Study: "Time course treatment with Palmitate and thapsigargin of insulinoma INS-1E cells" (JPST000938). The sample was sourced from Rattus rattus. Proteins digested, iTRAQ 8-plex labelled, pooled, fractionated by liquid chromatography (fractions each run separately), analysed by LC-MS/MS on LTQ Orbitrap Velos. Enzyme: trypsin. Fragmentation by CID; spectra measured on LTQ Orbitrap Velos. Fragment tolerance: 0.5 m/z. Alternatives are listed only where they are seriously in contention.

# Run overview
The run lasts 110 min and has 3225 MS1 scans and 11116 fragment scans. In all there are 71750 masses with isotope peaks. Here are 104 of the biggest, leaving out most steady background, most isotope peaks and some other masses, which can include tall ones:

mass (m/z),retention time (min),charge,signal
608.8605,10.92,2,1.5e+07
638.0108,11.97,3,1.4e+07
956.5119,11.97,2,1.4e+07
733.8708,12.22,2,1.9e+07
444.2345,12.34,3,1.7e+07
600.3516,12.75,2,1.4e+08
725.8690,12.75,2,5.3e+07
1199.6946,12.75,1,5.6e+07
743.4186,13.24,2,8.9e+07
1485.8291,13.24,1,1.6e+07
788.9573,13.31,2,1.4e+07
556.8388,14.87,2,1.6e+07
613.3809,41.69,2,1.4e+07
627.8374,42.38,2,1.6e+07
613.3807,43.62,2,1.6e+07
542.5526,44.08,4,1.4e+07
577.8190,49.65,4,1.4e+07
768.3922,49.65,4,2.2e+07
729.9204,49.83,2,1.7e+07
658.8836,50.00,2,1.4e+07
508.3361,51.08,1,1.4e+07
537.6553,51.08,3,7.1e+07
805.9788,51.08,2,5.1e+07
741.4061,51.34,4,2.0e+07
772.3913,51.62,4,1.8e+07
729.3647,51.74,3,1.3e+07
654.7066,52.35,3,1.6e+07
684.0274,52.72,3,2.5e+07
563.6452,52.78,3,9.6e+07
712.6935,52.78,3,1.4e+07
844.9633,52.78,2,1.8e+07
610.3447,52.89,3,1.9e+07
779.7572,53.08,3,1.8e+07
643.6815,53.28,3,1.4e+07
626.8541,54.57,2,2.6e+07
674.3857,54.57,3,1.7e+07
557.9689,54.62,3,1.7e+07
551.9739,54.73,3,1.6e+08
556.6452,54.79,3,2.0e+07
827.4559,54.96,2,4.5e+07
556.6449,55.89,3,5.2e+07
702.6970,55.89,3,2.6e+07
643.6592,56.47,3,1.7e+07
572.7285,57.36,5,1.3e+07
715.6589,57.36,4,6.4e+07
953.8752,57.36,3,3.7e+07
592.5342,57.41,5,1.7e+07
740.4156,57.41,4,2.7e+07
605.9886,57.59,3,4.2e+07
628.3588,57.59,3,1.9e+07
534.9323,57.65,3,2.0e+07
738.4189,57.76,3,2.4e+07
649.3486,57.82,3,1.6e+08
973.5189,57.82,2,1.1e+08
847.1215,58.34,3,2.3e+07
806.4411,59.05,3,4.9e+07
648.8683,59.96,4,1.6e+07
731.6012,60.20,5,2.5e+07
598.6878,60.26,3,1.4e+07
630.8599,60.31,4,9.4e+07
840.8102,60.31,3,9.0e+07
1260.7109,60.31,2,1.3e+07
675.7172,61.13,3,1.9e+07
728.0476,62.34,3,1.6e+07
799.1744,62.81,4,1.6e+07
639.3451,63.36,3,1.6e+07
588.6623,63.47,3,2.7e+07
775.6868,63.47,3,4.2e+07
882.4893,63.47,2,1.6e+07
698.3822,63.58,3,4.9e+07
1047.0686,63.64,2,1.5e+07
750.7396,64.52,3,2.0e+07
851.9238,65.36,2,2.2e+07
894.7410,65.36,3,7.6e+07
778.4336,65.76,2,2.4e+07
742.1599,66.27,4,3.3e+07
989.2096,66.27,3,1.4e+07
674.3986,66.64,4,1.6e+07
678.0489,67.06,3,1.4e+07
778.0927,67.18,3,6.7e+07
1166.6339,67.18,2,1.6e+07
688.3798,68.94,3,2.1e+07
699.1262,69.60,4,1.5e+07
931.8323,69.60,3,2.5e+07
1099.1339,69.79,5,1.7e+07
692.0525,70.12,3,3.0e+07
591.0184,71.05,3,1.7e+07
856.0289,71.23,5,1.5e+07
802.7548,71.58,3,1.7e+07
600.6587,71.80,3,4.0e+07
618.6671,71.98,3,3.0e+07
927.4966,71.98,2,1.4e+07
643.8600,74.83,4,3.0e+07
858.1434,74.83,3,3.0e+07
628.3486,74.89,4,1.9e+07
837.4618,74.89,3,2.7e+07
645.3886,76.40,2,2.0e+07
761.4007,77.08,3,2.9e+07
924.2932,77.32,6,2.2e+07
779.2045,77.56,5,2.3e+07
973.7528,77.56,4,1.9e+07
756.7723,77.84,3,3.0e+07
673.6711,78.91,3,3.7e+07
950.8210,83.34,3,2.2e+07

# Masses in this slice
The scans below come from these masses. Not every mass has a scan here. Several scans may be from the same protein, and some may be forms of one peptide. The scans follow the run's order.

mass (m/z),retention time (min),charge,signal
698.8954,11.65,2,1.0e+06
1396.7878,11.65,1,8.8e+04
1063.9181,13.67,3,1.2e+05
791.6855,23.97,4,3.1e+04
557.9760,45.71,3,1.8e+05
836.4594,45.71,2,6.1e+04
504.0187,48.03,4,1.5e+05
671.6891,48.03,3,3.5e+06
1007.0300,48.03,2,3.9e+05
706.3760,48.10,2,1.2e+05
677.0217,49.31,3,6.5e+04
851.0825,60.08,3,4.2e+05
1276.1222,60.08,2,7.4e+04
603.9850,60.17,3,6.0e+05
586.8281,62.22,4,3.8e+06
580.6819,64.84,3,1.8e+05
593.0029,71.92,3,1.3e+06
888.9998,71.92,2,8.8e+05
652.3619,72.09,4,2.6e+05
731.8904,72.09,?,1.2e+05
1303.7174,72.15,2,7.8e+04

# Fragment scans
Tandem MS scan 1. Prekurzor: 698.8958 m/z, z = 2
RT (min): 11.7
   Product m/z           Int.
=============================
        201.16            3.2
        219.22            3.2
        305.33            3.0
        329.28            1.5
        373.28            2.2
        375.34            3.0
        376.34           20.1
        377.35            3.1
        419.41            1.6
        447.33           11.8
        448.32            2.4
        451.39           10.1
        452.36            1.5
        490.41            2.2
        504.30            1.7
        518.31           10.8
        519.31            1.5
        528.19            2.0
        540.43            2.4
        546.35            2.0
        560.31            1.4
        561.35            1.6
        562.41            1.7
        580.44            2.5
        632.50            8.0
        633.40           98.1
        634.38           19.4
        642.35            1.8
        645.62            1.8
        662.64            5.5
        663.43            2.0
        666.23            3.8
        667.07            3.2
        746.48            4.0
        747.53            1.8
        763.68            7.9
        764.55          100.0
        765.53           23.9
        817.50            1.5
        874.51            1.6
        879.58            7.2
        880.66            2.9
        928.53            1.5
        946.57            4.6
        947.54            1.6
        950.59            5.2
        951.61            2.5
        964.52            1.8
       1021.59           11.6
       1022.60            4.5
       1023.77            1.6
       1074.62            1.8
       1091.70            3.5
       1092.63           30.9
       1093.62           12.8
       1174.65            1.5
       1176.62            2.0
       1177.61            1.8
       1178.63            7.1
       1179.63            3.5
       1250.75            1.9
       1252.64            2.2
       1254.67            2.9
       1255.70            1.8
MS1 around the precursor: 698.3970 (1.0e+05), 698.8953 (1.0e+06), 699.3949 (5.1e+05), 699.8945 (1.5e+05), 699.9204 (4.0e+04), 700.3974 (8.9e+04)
First choice: [+304.2054]-AAADPSEK[+304.2054] - confident
Fragment matches:
- 376.34: b1
- 377.35: b1 M+1
- 419.41: a2
- 447.33: b2
- 448.32: b2 M+1
- 451.39: y1
- 452.36: y1 M+1
- 490.41: a3
- 518.31: b3
- 519.31: b3 M+1
- 580.44: y2
- 633.40: b4
- 634.38: b4 M+1
- 746.48: y4-H2O
- 764.55: y4
- 765.53: y4 M+1
- 817.50: b6
- 879.58: y5
- 880.66: y5 M+1
- 928.53: b7-H2O
- 946.57: b7
- 947.54: b7 M+1
- 950.59: y6
- 951.61: y6 M+1
- 1021.59: y7
- 1022.60: y7 M+1

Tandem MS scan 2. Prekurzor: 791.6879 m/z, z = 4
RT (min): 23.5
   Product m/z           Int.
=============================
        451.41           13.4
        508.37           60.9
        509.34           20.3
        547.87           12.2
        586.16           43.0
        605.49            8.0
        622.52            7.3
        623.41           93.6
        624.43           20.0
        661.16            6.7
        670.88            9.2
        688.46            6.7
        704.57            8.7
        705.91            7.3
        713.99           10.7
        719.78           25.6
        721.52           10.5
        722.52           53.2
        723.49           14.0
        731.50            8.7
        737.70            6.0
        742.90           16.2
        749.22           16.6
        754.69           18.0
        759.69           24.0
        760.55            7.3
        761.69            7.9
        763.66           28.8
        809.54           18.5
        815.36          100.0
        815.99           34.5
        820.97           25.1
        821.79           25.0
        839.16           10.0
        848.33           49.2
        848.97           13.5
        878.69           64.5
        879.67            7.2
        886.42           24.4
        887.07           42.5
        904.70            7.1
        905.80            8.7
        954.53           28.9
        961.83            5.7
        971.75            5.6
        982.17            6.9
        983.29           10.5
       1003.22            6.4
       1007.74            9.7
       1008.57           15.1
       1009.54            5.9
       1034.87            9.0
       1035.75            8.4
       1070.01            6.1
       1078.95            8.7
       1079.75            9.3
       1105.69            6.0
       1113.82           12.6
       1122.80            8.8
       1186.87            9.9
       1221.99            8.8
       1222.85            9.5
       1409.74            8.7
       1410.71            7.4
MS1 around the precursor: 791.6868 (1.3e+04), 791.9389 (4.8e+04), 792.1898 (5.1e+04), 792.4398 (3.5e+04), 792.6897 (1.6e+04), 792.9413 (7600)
First choice: [+304.2054]-K[+304.2054]IQK[+304.2054]DDDGQSESQAVNGK[+304.2054] - probable
Fragment matches:
- 451.41: y1
- 508.37: y2
- 509.34: y2 M+1
- 605.49: y3-NH3
- 622.52: y3
- 705.91: b4 2+
- 721.52: y4
- 737.70: b1
- 763.66: b5 2+
- 815.36: b14 3+
- 820.97: b6 2+
- 848.33: b15 3+
- 878.69: b7 2+
- 886.42: b16 3+
- 1007.74: y7
- 1070.01: b11-H2O 2+
- 1078.95: b11 2+
- 1113.82: b12-H2O 2+
- 1122.80: b12 2+
- 1186.87: b13 2+
- 1221.99: b14 2+

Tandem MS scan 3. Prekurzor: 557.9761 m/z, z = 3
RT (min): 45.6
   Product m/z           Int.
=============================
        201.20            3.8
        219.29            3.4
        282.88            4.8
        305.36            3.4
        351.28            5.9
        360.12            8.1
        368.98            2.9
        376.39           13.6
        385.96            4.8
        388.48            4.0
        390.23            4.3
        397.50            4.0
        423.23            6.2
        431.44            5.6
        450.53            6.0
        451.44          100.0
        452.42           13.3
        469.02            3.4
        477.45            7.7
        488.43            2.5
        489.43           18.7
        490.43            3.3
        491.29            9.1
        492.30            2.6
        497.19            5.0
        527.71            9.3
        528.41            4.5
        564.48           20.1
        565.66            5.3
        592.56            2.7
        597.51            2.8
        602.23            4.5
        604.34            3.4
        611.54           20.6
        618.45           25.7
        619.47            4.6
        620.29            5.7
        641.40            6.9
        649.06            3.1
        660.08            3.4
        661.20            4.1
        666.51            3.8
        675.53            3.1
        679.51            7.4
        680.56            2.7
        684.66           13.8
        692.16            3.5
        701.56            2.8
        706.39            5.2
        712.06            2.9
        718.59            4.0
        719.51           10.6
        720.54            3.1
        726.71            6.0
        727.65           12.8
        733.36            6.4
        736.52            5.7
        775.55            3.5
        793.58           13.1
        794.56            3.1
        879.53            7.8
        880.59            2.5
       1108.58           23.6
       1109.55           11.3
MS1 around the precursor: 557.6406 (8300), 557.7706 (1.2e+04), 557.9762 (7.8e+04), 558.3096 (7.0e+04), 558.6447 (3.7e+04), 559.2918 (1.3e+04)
First choice: [+304.2054]-ALETC[+57.0215]GGDLK[+304.2054] - confident
Fragment matches:
- 376.39: b1
- 397.50: y5 2+
- 451.44: y1
- 452.42: y1 M+1
- 477.45: y6 2+
- 489.43: b2
- 490.43: b2 M+1
- 527.71: y7 2+
- 564.48: y2
- 565.66: y2 M+1
- 592.56: y8 2+
- 611.54: b9 2+
- 618.45: b3
- 619.47: b3 M+1
- 649.06: y9 2+
- 679.51: y3
- 680.56: y3 M+1
- 701.56: b4-H2O
- 718.59: y4-H2O
- 719.51: b4
- 720.54: b4 M+1
- 736.52: y4
- 775.55: y5-H2O
- 793.58: y5
- 794.56: y5 M+1
- 879.53: b5
- 880.59: b5 M+1
- 1108.58: b8
- 1109.55: b8 M+1

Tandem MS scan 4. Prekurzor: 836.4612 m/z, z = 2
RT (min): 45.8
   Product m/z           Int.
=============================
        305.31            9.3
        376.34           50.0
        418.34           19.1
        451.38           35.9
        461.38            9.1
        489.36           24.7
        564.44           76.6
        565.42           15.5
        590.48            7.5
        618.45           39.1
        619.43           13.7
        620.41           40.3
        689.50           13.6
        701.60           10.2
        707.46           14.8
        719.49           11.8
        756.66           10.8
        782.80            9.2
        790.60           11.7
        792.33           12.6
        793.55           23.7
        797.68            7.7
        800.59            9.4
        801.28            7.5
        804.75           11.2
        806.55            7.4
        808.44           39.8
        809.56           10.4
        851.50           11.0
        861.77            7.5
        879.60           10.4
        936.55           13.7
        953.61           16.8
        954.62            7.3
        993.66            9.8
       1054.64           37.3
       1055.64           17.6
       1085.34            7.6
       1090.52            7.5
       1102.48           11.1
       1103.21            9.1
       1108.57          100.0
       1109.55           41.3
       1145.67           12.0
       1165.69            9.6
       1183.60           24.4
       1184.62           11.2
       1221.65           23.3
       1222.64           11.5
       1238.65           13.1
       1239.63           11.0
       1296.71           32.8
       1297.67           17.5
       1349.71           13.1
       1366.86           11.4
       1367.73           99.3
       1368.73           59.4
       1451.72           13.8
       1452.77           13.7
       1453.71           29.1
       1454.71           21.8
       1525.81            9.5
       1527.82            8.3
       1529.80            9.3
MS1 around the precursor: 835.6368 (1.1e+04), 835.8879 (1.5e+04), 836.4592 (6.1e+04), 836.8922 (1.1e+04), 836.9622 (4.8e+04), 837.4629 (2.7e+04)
Same neutral mass as scan 3, at another charge and at about the same time. Shared peaks include scan 3's b2, b3, b4, b5, b8, y1, y2 and y5.
First choice: [+304.2054]-ALETC[+57.0215]GGDLK[+304.2054] - confident
Fragment matches:
- 376.34: b1
- 451.38: y1
- 461.38: a2
- 489.36: b2
- 564.44: y2
- 565.42: y2 M+1
- 590.48: a3
- 618.45: b3
- 619.43: b3 M+1
- 701.60: b4-H2O
- 719.49: b4
- 793.55: y5
- 851.50: a5
- 879.60: b5
- 936.55: b6
- 953.61: y6
- 954.62: y6 M+1
- 993.66: b7
- 1054.64: y7
- 1055.64: y7 M+1
- 1090.52: b8-H2O
- 1108.57: b8
- 1109.55: b8 M+1
- 1183.60: y8
- 1184.62: y8 M+1
- 1221.65: b9
- 1222.64: b9 M+1
- 1296.71: y9
- 1297.67: y9 M+1

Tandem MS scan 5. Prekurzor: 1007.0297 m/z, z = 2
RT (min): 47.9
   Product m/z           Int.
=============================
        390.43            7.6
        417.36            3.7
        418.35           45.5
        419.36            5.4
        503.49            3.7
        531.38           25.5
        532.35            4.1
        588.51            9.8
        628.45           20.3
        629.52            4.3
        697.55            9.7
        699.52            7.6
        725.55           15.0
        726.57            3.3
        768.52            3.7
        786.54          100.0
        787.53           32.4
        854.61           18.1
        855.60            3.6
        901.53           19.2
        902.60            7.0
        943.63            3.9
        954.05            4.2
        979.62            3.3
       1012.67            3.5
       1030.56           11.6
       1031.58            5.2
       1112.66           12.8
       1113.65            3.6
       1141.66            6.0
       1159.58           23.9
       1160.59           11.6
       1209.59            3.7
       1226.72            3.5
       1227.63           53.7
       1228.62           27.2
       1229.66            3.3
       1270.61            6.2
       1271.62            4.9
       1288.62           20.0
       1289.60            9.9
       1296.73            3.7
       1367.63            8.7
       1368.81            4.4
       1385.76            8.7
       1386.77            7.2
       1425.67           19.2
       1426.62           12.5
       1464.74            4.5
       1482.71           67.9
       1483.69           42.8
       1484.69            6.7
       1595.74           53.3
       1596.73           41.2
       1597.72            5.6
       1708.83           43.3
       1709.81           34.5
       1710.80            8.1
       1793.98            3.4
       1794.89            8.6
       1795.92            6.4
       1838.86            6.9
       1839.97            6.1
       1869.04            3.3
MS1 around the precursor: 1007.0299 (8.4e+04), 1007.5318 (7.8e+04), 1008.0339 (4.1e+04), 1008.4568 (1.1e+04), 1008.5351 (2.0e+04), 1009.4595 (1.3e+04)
First choice: [+304.2054]-LIGHEEEDSAPTGVVR - confident
Fragment matches:
- 390.43: a1
- 418.35: b1
- 419.36: b1 M+1
- 503.49: a2
- 531.38: y5 or b2
- 588.51: b3
- 628.45: y6
- 629.52: y6 M+1
- 697.55: a4
- 699.52: y7
- 725.55: b4
- 726.57: b4 M+1
- 768.52: y8-H2O
- 786.54: y8
- 787.53: y8 M+1
- 854.61: b5
- 855.60: b5 M+1
- 901.53: y9
- 902.60: y9 M+1
- 1012.67: y10-H2O
- 1030.56: y10
- 1031.58: y10 M+1
- 1112.66: b7
- 1113.65: b7 M+1
- 1141.66: y11-H2O
- 1159.58: y11
- 1160.59: y11 M+1
- 1209.59: b8-H2O
- 1227.63: b8
- 1228.62: b8 M+1
- 1270.61: y12-H2O
- 1288.62: y12
- 1289.60: y12 M+1
- 1296.73: b9-H2O
- 1367.63: b10-H2O
- 1368.81: b10-H2O M+1
- 1385.76: b10
- 1386.77: b10 M+1
- 1425.67: y13
- 1426.62: y13 M+1
- 1482.71: y14
- 1483.69: y14 M+1
- 1595.74: y15
- 1596.73: y15 M+1
- 1838.86: b15
- 1839.97: b15 M+1

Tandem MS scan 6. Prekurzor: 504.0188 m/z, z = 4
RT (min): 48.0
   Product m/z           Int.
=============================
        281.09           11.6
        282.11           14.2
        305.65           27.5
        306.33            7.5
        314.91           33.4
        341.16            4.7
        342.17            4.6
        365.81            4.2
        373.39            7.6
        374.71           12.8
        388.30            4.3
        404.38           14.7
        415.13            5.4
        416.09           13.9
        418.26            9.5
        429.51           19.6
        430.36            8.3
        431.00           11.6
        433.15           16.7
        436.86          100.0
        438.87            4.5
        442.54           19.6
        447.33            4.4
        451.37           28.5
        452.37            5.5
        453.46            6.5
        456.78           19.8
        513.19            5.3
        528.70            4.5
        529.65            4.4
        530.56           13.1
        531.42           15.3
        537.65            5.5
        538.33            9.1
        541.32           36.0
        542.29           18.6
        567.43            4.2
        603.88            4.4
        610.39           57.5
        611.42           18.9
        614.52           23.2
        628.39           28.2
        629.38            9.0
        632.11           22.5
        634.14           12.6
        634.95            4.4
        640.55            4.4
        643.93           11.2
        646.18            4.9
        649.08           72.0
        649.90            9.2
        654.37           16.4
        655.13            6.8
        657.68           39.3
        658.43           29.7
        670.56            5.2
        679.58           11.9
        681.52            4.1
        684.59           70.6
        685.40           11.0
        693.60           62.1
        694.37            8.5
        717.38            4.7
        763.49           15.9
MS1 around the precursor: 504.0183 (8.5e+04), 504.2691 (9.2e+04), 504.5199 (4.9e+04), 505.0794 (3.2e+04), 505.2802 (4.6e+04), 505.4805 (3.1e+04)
First choice: [+304.2054]-LIGHEEEDSAPTGVVR - confident
Fragment matches:
- 314.91: y6 2+
- 373.39: y3
- 418.26: b1
- 451.37: y9 2+
- 531.42: y5 or b2
- 614.52: b8 2+
- 628.39: y6
- 629.38: y6 M+1
- 649.08: b9-H2O 2+
- 657.68: b9 2+
- 681.52: y7-H2O
- 684.59: b10-H2O 2+
- 693.60: b10 2+

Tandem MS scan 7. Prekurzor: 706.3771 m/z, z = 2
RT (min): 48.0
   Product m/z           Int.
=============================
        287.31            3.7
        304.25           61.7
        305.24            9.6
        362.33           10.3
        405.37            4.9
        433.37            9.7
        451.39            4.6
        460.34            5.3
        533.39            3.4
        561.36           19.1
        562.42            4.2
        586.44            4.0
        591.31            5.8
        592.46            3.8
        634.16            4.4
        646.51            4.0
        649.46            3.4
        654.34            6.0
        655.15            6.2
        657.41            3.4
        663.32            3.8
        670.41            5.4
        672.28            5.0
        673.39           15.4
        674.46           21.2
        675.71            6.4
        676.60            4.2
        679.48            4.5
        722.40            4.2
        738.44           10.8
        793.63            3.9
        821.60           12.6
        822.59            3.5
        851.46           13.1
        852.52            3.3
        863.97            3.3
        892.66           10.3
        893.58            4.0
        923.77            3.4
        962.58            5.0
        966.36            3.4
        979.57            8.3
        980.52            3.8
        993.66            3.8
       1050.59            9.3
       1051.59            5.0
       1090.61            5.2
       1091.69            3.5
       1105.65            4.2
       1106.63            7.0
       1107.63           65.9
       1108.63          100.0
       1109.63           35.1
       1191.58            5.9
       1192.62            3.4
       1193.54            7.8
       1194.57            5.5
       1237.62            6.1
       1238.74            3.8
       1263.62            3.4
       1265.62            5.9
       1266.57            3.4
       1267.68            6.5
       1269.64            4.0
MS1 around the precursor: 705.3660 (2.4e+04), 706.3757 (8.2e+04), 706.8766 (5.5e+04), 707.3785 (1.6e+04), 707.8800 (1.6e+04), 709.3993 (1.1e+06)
First choice: [+304.2054]-GAQLFATDER - confident
Fragment matches:
- 304.25: y2
- 362.33: b1
- 405.37: a2
- 433.37: b2
- 533.39: a3
- 561.36: b3
- 562.42: b3 M+1
- 591.31: y5
- 646.51: a4
- 657.41: b4-NH3
- 674.46: b4
- 738.44: y6
- 821.60: b5
- 822.59: b5 M+1
- 851.46: y7
- 852.52: y7 M+1
- 892.66: b6
- 893.58: b6 M+1
- 962.58: y8-NH3
- 979.57: y8
- 980.52: y8 M+1
- 993.66: b7
- 1050.59: y9
- 1051.59: y9 M+1
- 1090.61: b8-H2O
- 1108.63: b8
- 1109.63: b8 M+1
- 1237.62: b9
- 1238.74: b9 M+1

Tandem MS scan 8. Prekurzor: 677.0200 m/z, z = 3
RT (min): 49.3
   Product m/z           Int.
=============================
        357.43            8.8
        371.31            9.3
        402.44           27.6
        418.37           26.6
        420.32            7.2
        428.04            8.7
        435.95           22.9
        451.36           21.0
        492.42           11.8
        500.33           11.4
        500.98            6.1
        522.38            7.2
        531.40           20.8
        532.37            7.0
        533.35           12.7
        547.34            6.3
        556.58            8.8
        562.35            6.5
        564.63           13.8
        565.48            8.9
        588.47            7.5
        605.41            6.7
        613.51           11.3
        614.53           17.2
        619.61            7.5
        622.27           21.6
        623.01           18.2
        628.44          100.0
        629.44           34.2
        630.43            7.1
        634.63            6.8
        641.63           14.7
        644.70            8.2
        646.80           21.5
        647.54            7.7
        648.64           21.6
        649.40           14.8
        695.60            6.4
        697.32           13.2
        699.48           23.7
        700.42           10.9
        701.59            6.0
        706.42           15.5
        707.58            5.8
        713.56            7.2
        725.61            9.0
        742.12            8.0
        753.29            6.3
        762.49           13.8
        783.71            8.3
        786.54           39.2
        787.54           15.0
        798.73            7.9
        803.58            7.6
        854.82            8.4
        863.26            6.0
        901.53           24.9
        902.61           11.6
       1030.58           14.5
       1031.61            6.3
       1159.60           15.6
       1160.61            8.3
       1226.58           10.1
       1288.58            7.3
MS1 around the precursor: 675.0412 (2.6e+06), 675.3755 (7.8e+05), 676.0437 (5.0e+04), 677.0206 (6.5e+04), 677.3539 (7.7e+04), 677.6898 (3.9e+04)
First choice: not identified

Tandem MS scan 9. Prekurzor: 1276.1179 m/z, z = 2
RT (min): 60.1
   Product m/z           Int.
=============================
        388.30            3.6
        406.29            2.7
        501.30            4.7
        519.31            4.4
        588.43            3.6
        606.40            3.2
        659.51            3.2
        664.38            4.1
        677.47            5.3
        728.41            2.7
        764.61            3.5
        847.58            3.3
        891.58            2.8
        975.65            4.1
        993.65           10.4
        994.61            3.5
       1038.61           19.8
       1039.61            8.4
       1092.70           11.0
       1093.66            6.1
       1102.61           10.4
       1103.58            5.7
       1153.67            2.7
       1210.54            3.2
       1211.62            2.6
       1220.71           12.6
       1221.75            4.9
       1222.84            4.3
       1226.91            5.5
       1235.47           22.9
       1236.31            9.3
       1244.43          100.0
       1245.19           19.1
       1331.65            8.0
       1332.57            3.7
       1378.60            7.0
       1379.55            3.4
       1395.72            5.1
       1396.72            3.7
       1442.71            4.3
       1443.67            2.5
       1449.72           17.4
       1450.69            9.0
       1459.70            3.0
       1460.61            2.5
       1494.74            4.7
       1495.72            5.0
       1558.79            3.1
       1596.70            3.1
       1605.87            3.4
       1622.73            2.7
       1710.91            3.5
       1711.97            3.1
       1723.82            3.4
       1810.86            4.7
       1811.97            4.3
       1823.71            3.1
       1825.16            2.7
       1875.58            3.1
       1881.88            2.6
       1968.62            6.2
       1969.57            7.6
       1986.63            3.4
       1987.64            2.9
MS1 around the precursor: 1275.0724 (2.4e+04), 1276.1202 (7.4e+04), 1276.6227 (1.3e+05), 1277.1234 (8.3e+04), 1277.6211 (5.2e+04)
First choice: [+304.2054]-TISASTQVQGGDFNLYENM[+15.9949]R - confident
Fragment matches:
- 406.29: b1
- 501.30: b2-H2O
- 519.31: b2
- 588.43: b3-H2O
- 606.40: b3
- 659.51: b4-H2O
- 677.47: b4
- 728.41: y5
- 764.61: b5
- 847.58: b6-H2O
- 975.65: b7-H2O
- 993.65: b7
- 994.61: b7 M+1
- 1092.70: b8
- 1093.66: b8 M+1
- 1102.61: y8
- 1103.58: y8 M+1
- 1220.71: b9
- 1221.75: b9 M+1
- 1331.65: y11
- 1332.57: y11 M+1
- 1442.71: y12-NH3
- 1443.67: y12-NH3 M+1
- 1449.72: b12
- 1450.69: b12 M+1
- 1459.70: y12
- 1460.61: y12 M+1
- 1558.79: y13
- 1710.91: b14
- 1711.97: b14 M+1

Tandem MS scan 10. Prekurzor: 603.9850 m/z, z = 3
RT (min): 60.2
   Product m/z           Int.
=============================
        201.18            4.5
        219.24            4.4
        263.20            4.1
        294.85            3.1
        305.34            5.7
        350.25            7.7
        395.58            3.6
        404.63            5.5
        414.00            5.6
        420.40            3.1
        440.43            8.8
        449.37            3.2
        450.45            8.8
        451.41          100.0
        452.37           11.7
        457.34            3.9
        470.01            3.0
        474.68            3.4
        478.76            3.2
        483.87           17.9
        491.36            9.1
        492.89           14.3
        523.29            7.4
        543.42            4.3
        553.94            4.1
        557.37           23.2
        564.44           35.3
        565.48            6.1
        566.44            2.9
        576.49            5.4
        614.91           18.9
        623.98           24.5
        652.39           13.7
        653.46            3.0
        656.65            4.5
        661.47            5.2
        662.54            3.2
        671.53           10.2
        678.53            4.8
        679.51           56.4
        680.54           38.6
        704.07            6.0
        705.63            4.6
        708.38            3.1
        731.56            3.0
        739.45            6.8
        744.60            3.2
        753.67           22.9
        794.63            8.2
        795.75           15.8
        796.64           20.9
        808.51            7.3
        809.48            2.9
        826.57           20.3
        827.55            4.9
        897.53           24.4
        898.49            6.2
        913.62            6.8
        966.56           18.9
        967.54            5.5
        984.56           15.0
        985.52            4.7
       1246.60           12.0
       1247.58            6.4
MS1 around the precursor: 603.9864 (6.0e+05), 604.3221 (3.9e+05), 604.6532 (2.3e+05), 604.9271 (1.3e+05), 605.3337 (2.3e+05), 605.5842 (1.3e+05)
First choice: [+304.2054]-W[+31.9898]ESSASFDLK[+304.2054] - probable
Fragment matches:
- 440.43: b5-H2O 2+
- 451.41: y1
- 452.37: y1 M+1
- 457.34: y5 2+
- 483.87: b6-H2O 2+ or y6-H2O 2+
- 492.89: y6 2+ or b6 2+
- 523.29: b1
- 557.37: b7-H2O 2+
- 564.44: y2
- 565.48: y2 M+1
- 614.91: b8-H2O 2+
- 623.98: b8 2+
- 652.39: b2
- 653.46: b2 M+1
- 661.47: y3-H2O
- 671.53: b9-H2O 2+
- 679.51: y3
- 739.45: b3
- 826.57: y4
- 827.55: y4 M+1
- 897.53: b5
- 898.49: b5 M+1
- 913.62: y5
- 966.56: b6-H2O
- 967.54: b6-H2O M+1
- 984.56: b6 or y6
- 1246.60: b8
- 1247.58: b8 M+1

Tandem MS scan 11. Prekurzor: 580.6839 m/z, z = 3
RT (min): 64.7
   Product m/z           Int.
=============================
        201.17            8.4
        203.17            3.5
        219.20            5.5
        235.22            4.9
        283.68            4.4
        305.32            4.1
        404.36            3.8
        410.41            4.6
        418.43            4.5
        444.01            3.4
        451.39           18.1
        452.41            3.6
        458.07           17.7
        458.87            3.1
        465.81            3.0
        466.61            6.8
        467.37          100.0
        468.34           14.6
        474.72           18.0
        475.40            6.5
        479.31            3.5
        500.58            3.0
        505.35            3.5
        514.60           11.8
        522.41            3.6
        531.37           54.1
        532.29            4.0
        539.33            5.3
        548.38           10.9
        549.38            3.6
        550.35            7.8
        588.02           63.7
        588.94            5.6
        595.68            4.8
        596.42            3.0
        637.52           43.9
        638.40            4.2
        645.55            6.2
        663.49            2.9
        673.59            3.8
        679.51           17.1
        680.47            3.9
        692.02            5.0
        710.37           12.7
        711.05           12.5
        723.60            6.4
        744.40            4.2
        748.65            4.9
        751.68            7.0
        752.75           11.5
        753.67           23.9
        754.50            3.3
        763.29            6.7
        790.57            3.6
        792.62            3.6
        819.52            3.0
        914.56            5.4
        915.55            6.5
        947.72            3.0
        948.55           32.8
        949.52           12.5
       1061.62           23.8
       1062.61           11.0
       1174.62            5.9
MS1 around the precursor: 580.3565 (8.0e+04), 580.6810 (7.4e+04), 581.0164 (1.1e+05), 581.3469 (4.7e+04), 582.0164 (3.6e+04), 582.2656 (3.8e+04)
First choice: not identified

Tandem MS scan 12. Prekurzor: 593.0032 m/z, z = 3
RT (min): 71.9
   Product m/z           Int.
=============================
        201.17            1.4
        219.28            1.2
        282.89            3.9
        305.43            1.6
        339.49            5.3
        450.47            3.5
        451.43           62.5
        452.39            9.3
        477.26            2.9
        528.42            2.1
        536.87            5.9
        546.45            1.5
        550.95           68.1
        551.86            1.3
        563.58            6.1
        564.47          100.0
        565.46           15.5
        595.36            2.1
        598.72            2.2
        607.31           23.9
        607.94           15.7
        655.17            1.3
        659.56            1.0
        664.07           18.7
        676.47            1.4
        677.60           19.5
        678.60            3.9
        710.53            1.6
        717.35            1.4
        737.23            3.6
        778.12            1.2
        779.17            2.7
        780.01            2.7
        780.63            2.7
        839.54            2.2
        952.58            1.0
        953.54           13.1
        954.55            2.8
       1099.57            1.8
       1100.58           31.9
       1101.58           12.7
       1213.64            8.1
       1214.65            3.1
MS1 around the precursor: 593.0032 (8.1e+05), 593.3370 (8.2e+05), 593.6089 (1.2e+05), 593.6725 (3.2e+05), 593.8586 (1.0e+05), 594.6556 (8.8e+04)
First choice: [+304.2054]-EEDFQFILK[+304.2054] - confident
Fragment matches:
- 282.89: y2 2+
- 339.49: y3 2+
- 451.43: y1
- 452.39: y1 M+1
- 564.47: y2
- 565.46: y2 M+1
- 607.31: b7 2+
- 664.07: b8 2+
- 677.60: y3
- 678.60: y3 M+1
- 953.54: b5
- 954.55: b5 M+1
- 1100.58: b6
- 1101.58: b6 M+1
- 1213.64: b7

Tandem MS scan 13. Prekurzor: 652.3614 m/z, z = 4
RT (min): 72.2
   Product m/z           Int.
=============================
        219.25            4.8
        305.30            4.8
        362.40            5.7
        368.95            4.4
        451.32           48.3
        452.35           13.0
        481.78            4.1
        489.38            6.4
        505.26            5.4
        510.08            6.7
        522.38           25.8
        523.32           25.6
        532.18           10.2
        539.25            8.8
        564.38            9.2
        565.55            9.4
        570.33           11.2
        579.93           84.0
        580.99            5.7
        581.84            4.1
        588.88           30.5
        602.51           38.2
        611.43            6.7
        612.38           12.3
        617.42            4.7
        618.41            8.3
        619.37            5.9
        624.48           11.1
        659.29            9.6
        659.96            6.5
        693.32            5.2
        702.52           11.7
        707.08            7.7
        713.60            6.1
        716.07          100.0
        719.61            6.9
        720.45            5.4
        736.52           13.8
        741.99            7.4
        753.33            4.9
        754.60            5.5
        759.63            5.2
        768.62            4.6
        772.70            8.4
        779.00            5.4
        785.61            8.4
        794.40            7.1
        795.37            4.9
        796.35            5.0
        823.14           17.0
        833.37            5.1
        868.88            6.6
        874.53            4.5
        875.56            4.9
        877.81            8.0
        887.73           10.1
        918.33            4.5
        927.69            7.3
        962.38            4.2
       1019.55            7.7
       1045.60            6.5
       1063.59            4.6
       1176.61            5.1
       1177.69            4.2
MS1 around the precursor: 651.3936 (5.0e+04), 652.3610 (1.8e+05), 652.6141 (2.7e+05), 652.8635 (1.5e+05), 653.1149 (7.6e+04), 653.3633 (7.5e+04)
First choice: [+304.2054]-GPC[+57.0215]TLETLINPSPSVVDAK[+304.2054] - confident
Fragment matches:
- 362.40: b1
- 451.32: y1
- 452.35: y1 M+1
- 522.38: y2
- 588.88: b8 2+
- 602.51: y9 2+
- 659.29: y10 2+
- 702.52: b10 2+
- 716.07: y11 2+
- 736.52: y4
- 772.70: y12 2+
- 785.61: b12-H2O 2+
- 794.40: b12 2+
- 823.14: y13 2+
- 833.37: b5
- 887.73: y14 2+
- 962.38: b6
- 1019.55: y7
- 1045.60: b7-H2O
- 1063.59: b7
- 1176.61: b8
- 1177.69: b8 M+1

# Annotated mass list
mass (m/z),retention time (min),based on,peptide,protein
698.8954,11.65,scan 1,[+304.2054]-AAADPSEK[+304.2054],Fkbp15
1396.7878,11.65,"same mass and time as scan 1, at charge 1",[+304.2054]-AAADPSEK[+304.2054],Fkbp15
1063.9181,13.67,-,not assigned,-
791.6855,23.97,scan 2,[+304.2054]-K[+304.2054]IQK[+304.2054]DDDGQSESQAVNGK[+304.2054],Chga
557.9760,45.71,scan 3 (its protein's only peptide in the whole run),[+304.2054]-ALETC[+57.0215]GGDLK[+304.2054],Tsfm (rests on one peptide)
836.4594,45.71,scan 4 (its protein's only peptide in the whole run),[+304.2054]-ALETC[+57.0215]GGDLK[+304.2054],Tsfm (rests on one peptide)
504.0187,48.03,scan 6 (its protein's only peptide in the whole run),[+304.2054]-LIGHEEEDSAPTGVVR,Igtp (rests on one peptide)
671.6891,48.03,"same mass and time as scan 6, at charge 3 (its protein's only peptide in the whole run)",[+304.2054]-LIGHEEEDSAPTGVVR,Igtp (rests on one peptide)
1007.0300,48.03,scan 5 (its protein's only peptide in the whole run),[+304.2054]-LIGHEEEDSAPTGVVR,Igtp (rests on one peptide)
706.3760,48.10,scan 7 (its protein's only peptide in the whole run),[+304.2054]-GAQLFATDER,Osgep (rests on one peptide)
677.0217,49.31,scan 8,not assigned,-
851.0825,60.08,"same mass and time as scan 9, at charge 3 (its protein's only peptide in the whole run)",[+304.2054]-TISASTQVQGGDFNLYENM[+15.9949]R,Dpysl5 (rests on one peptide)
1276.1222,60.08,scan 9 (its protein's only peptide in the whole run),[+304.2054]-TISASTQVQGGDFNLYENM[+15.9949]R,Dpysl5 (rests on one peptide)
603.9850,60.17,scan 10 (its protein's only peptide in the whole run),[+304.2054]-W[+31.9898]ESSASFDLK[+304.2054],Arhgef18 (rests on one peptide)
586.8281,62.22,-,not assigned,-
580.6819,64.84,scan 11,not assigned,-
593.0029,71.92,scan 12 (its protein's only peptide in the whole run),[+304.2054]-EEDFQFILK[+304.2054],Hid1 (rests on one peptide)
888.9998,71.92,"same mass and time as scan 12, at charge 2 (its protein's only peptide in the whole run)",[+304.2054]-EEDFQFILK[+304.2054],Hid1 (rests on one peptide)
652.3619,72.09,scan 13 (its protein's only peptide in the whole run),[+304.2054]-GPC[+57.0215]TLETLINPSPSVVDAK[+304.2054],Ralgapa2 (rests on one peptide)
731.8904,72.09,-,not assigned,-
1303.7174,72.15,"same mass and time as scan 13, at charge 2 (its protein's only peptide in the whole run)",[+304.2054]-GPC[+57.0215]TLETLINPSPSVVDAK[+304.2054],Ralgapa2 (rests on one peptide)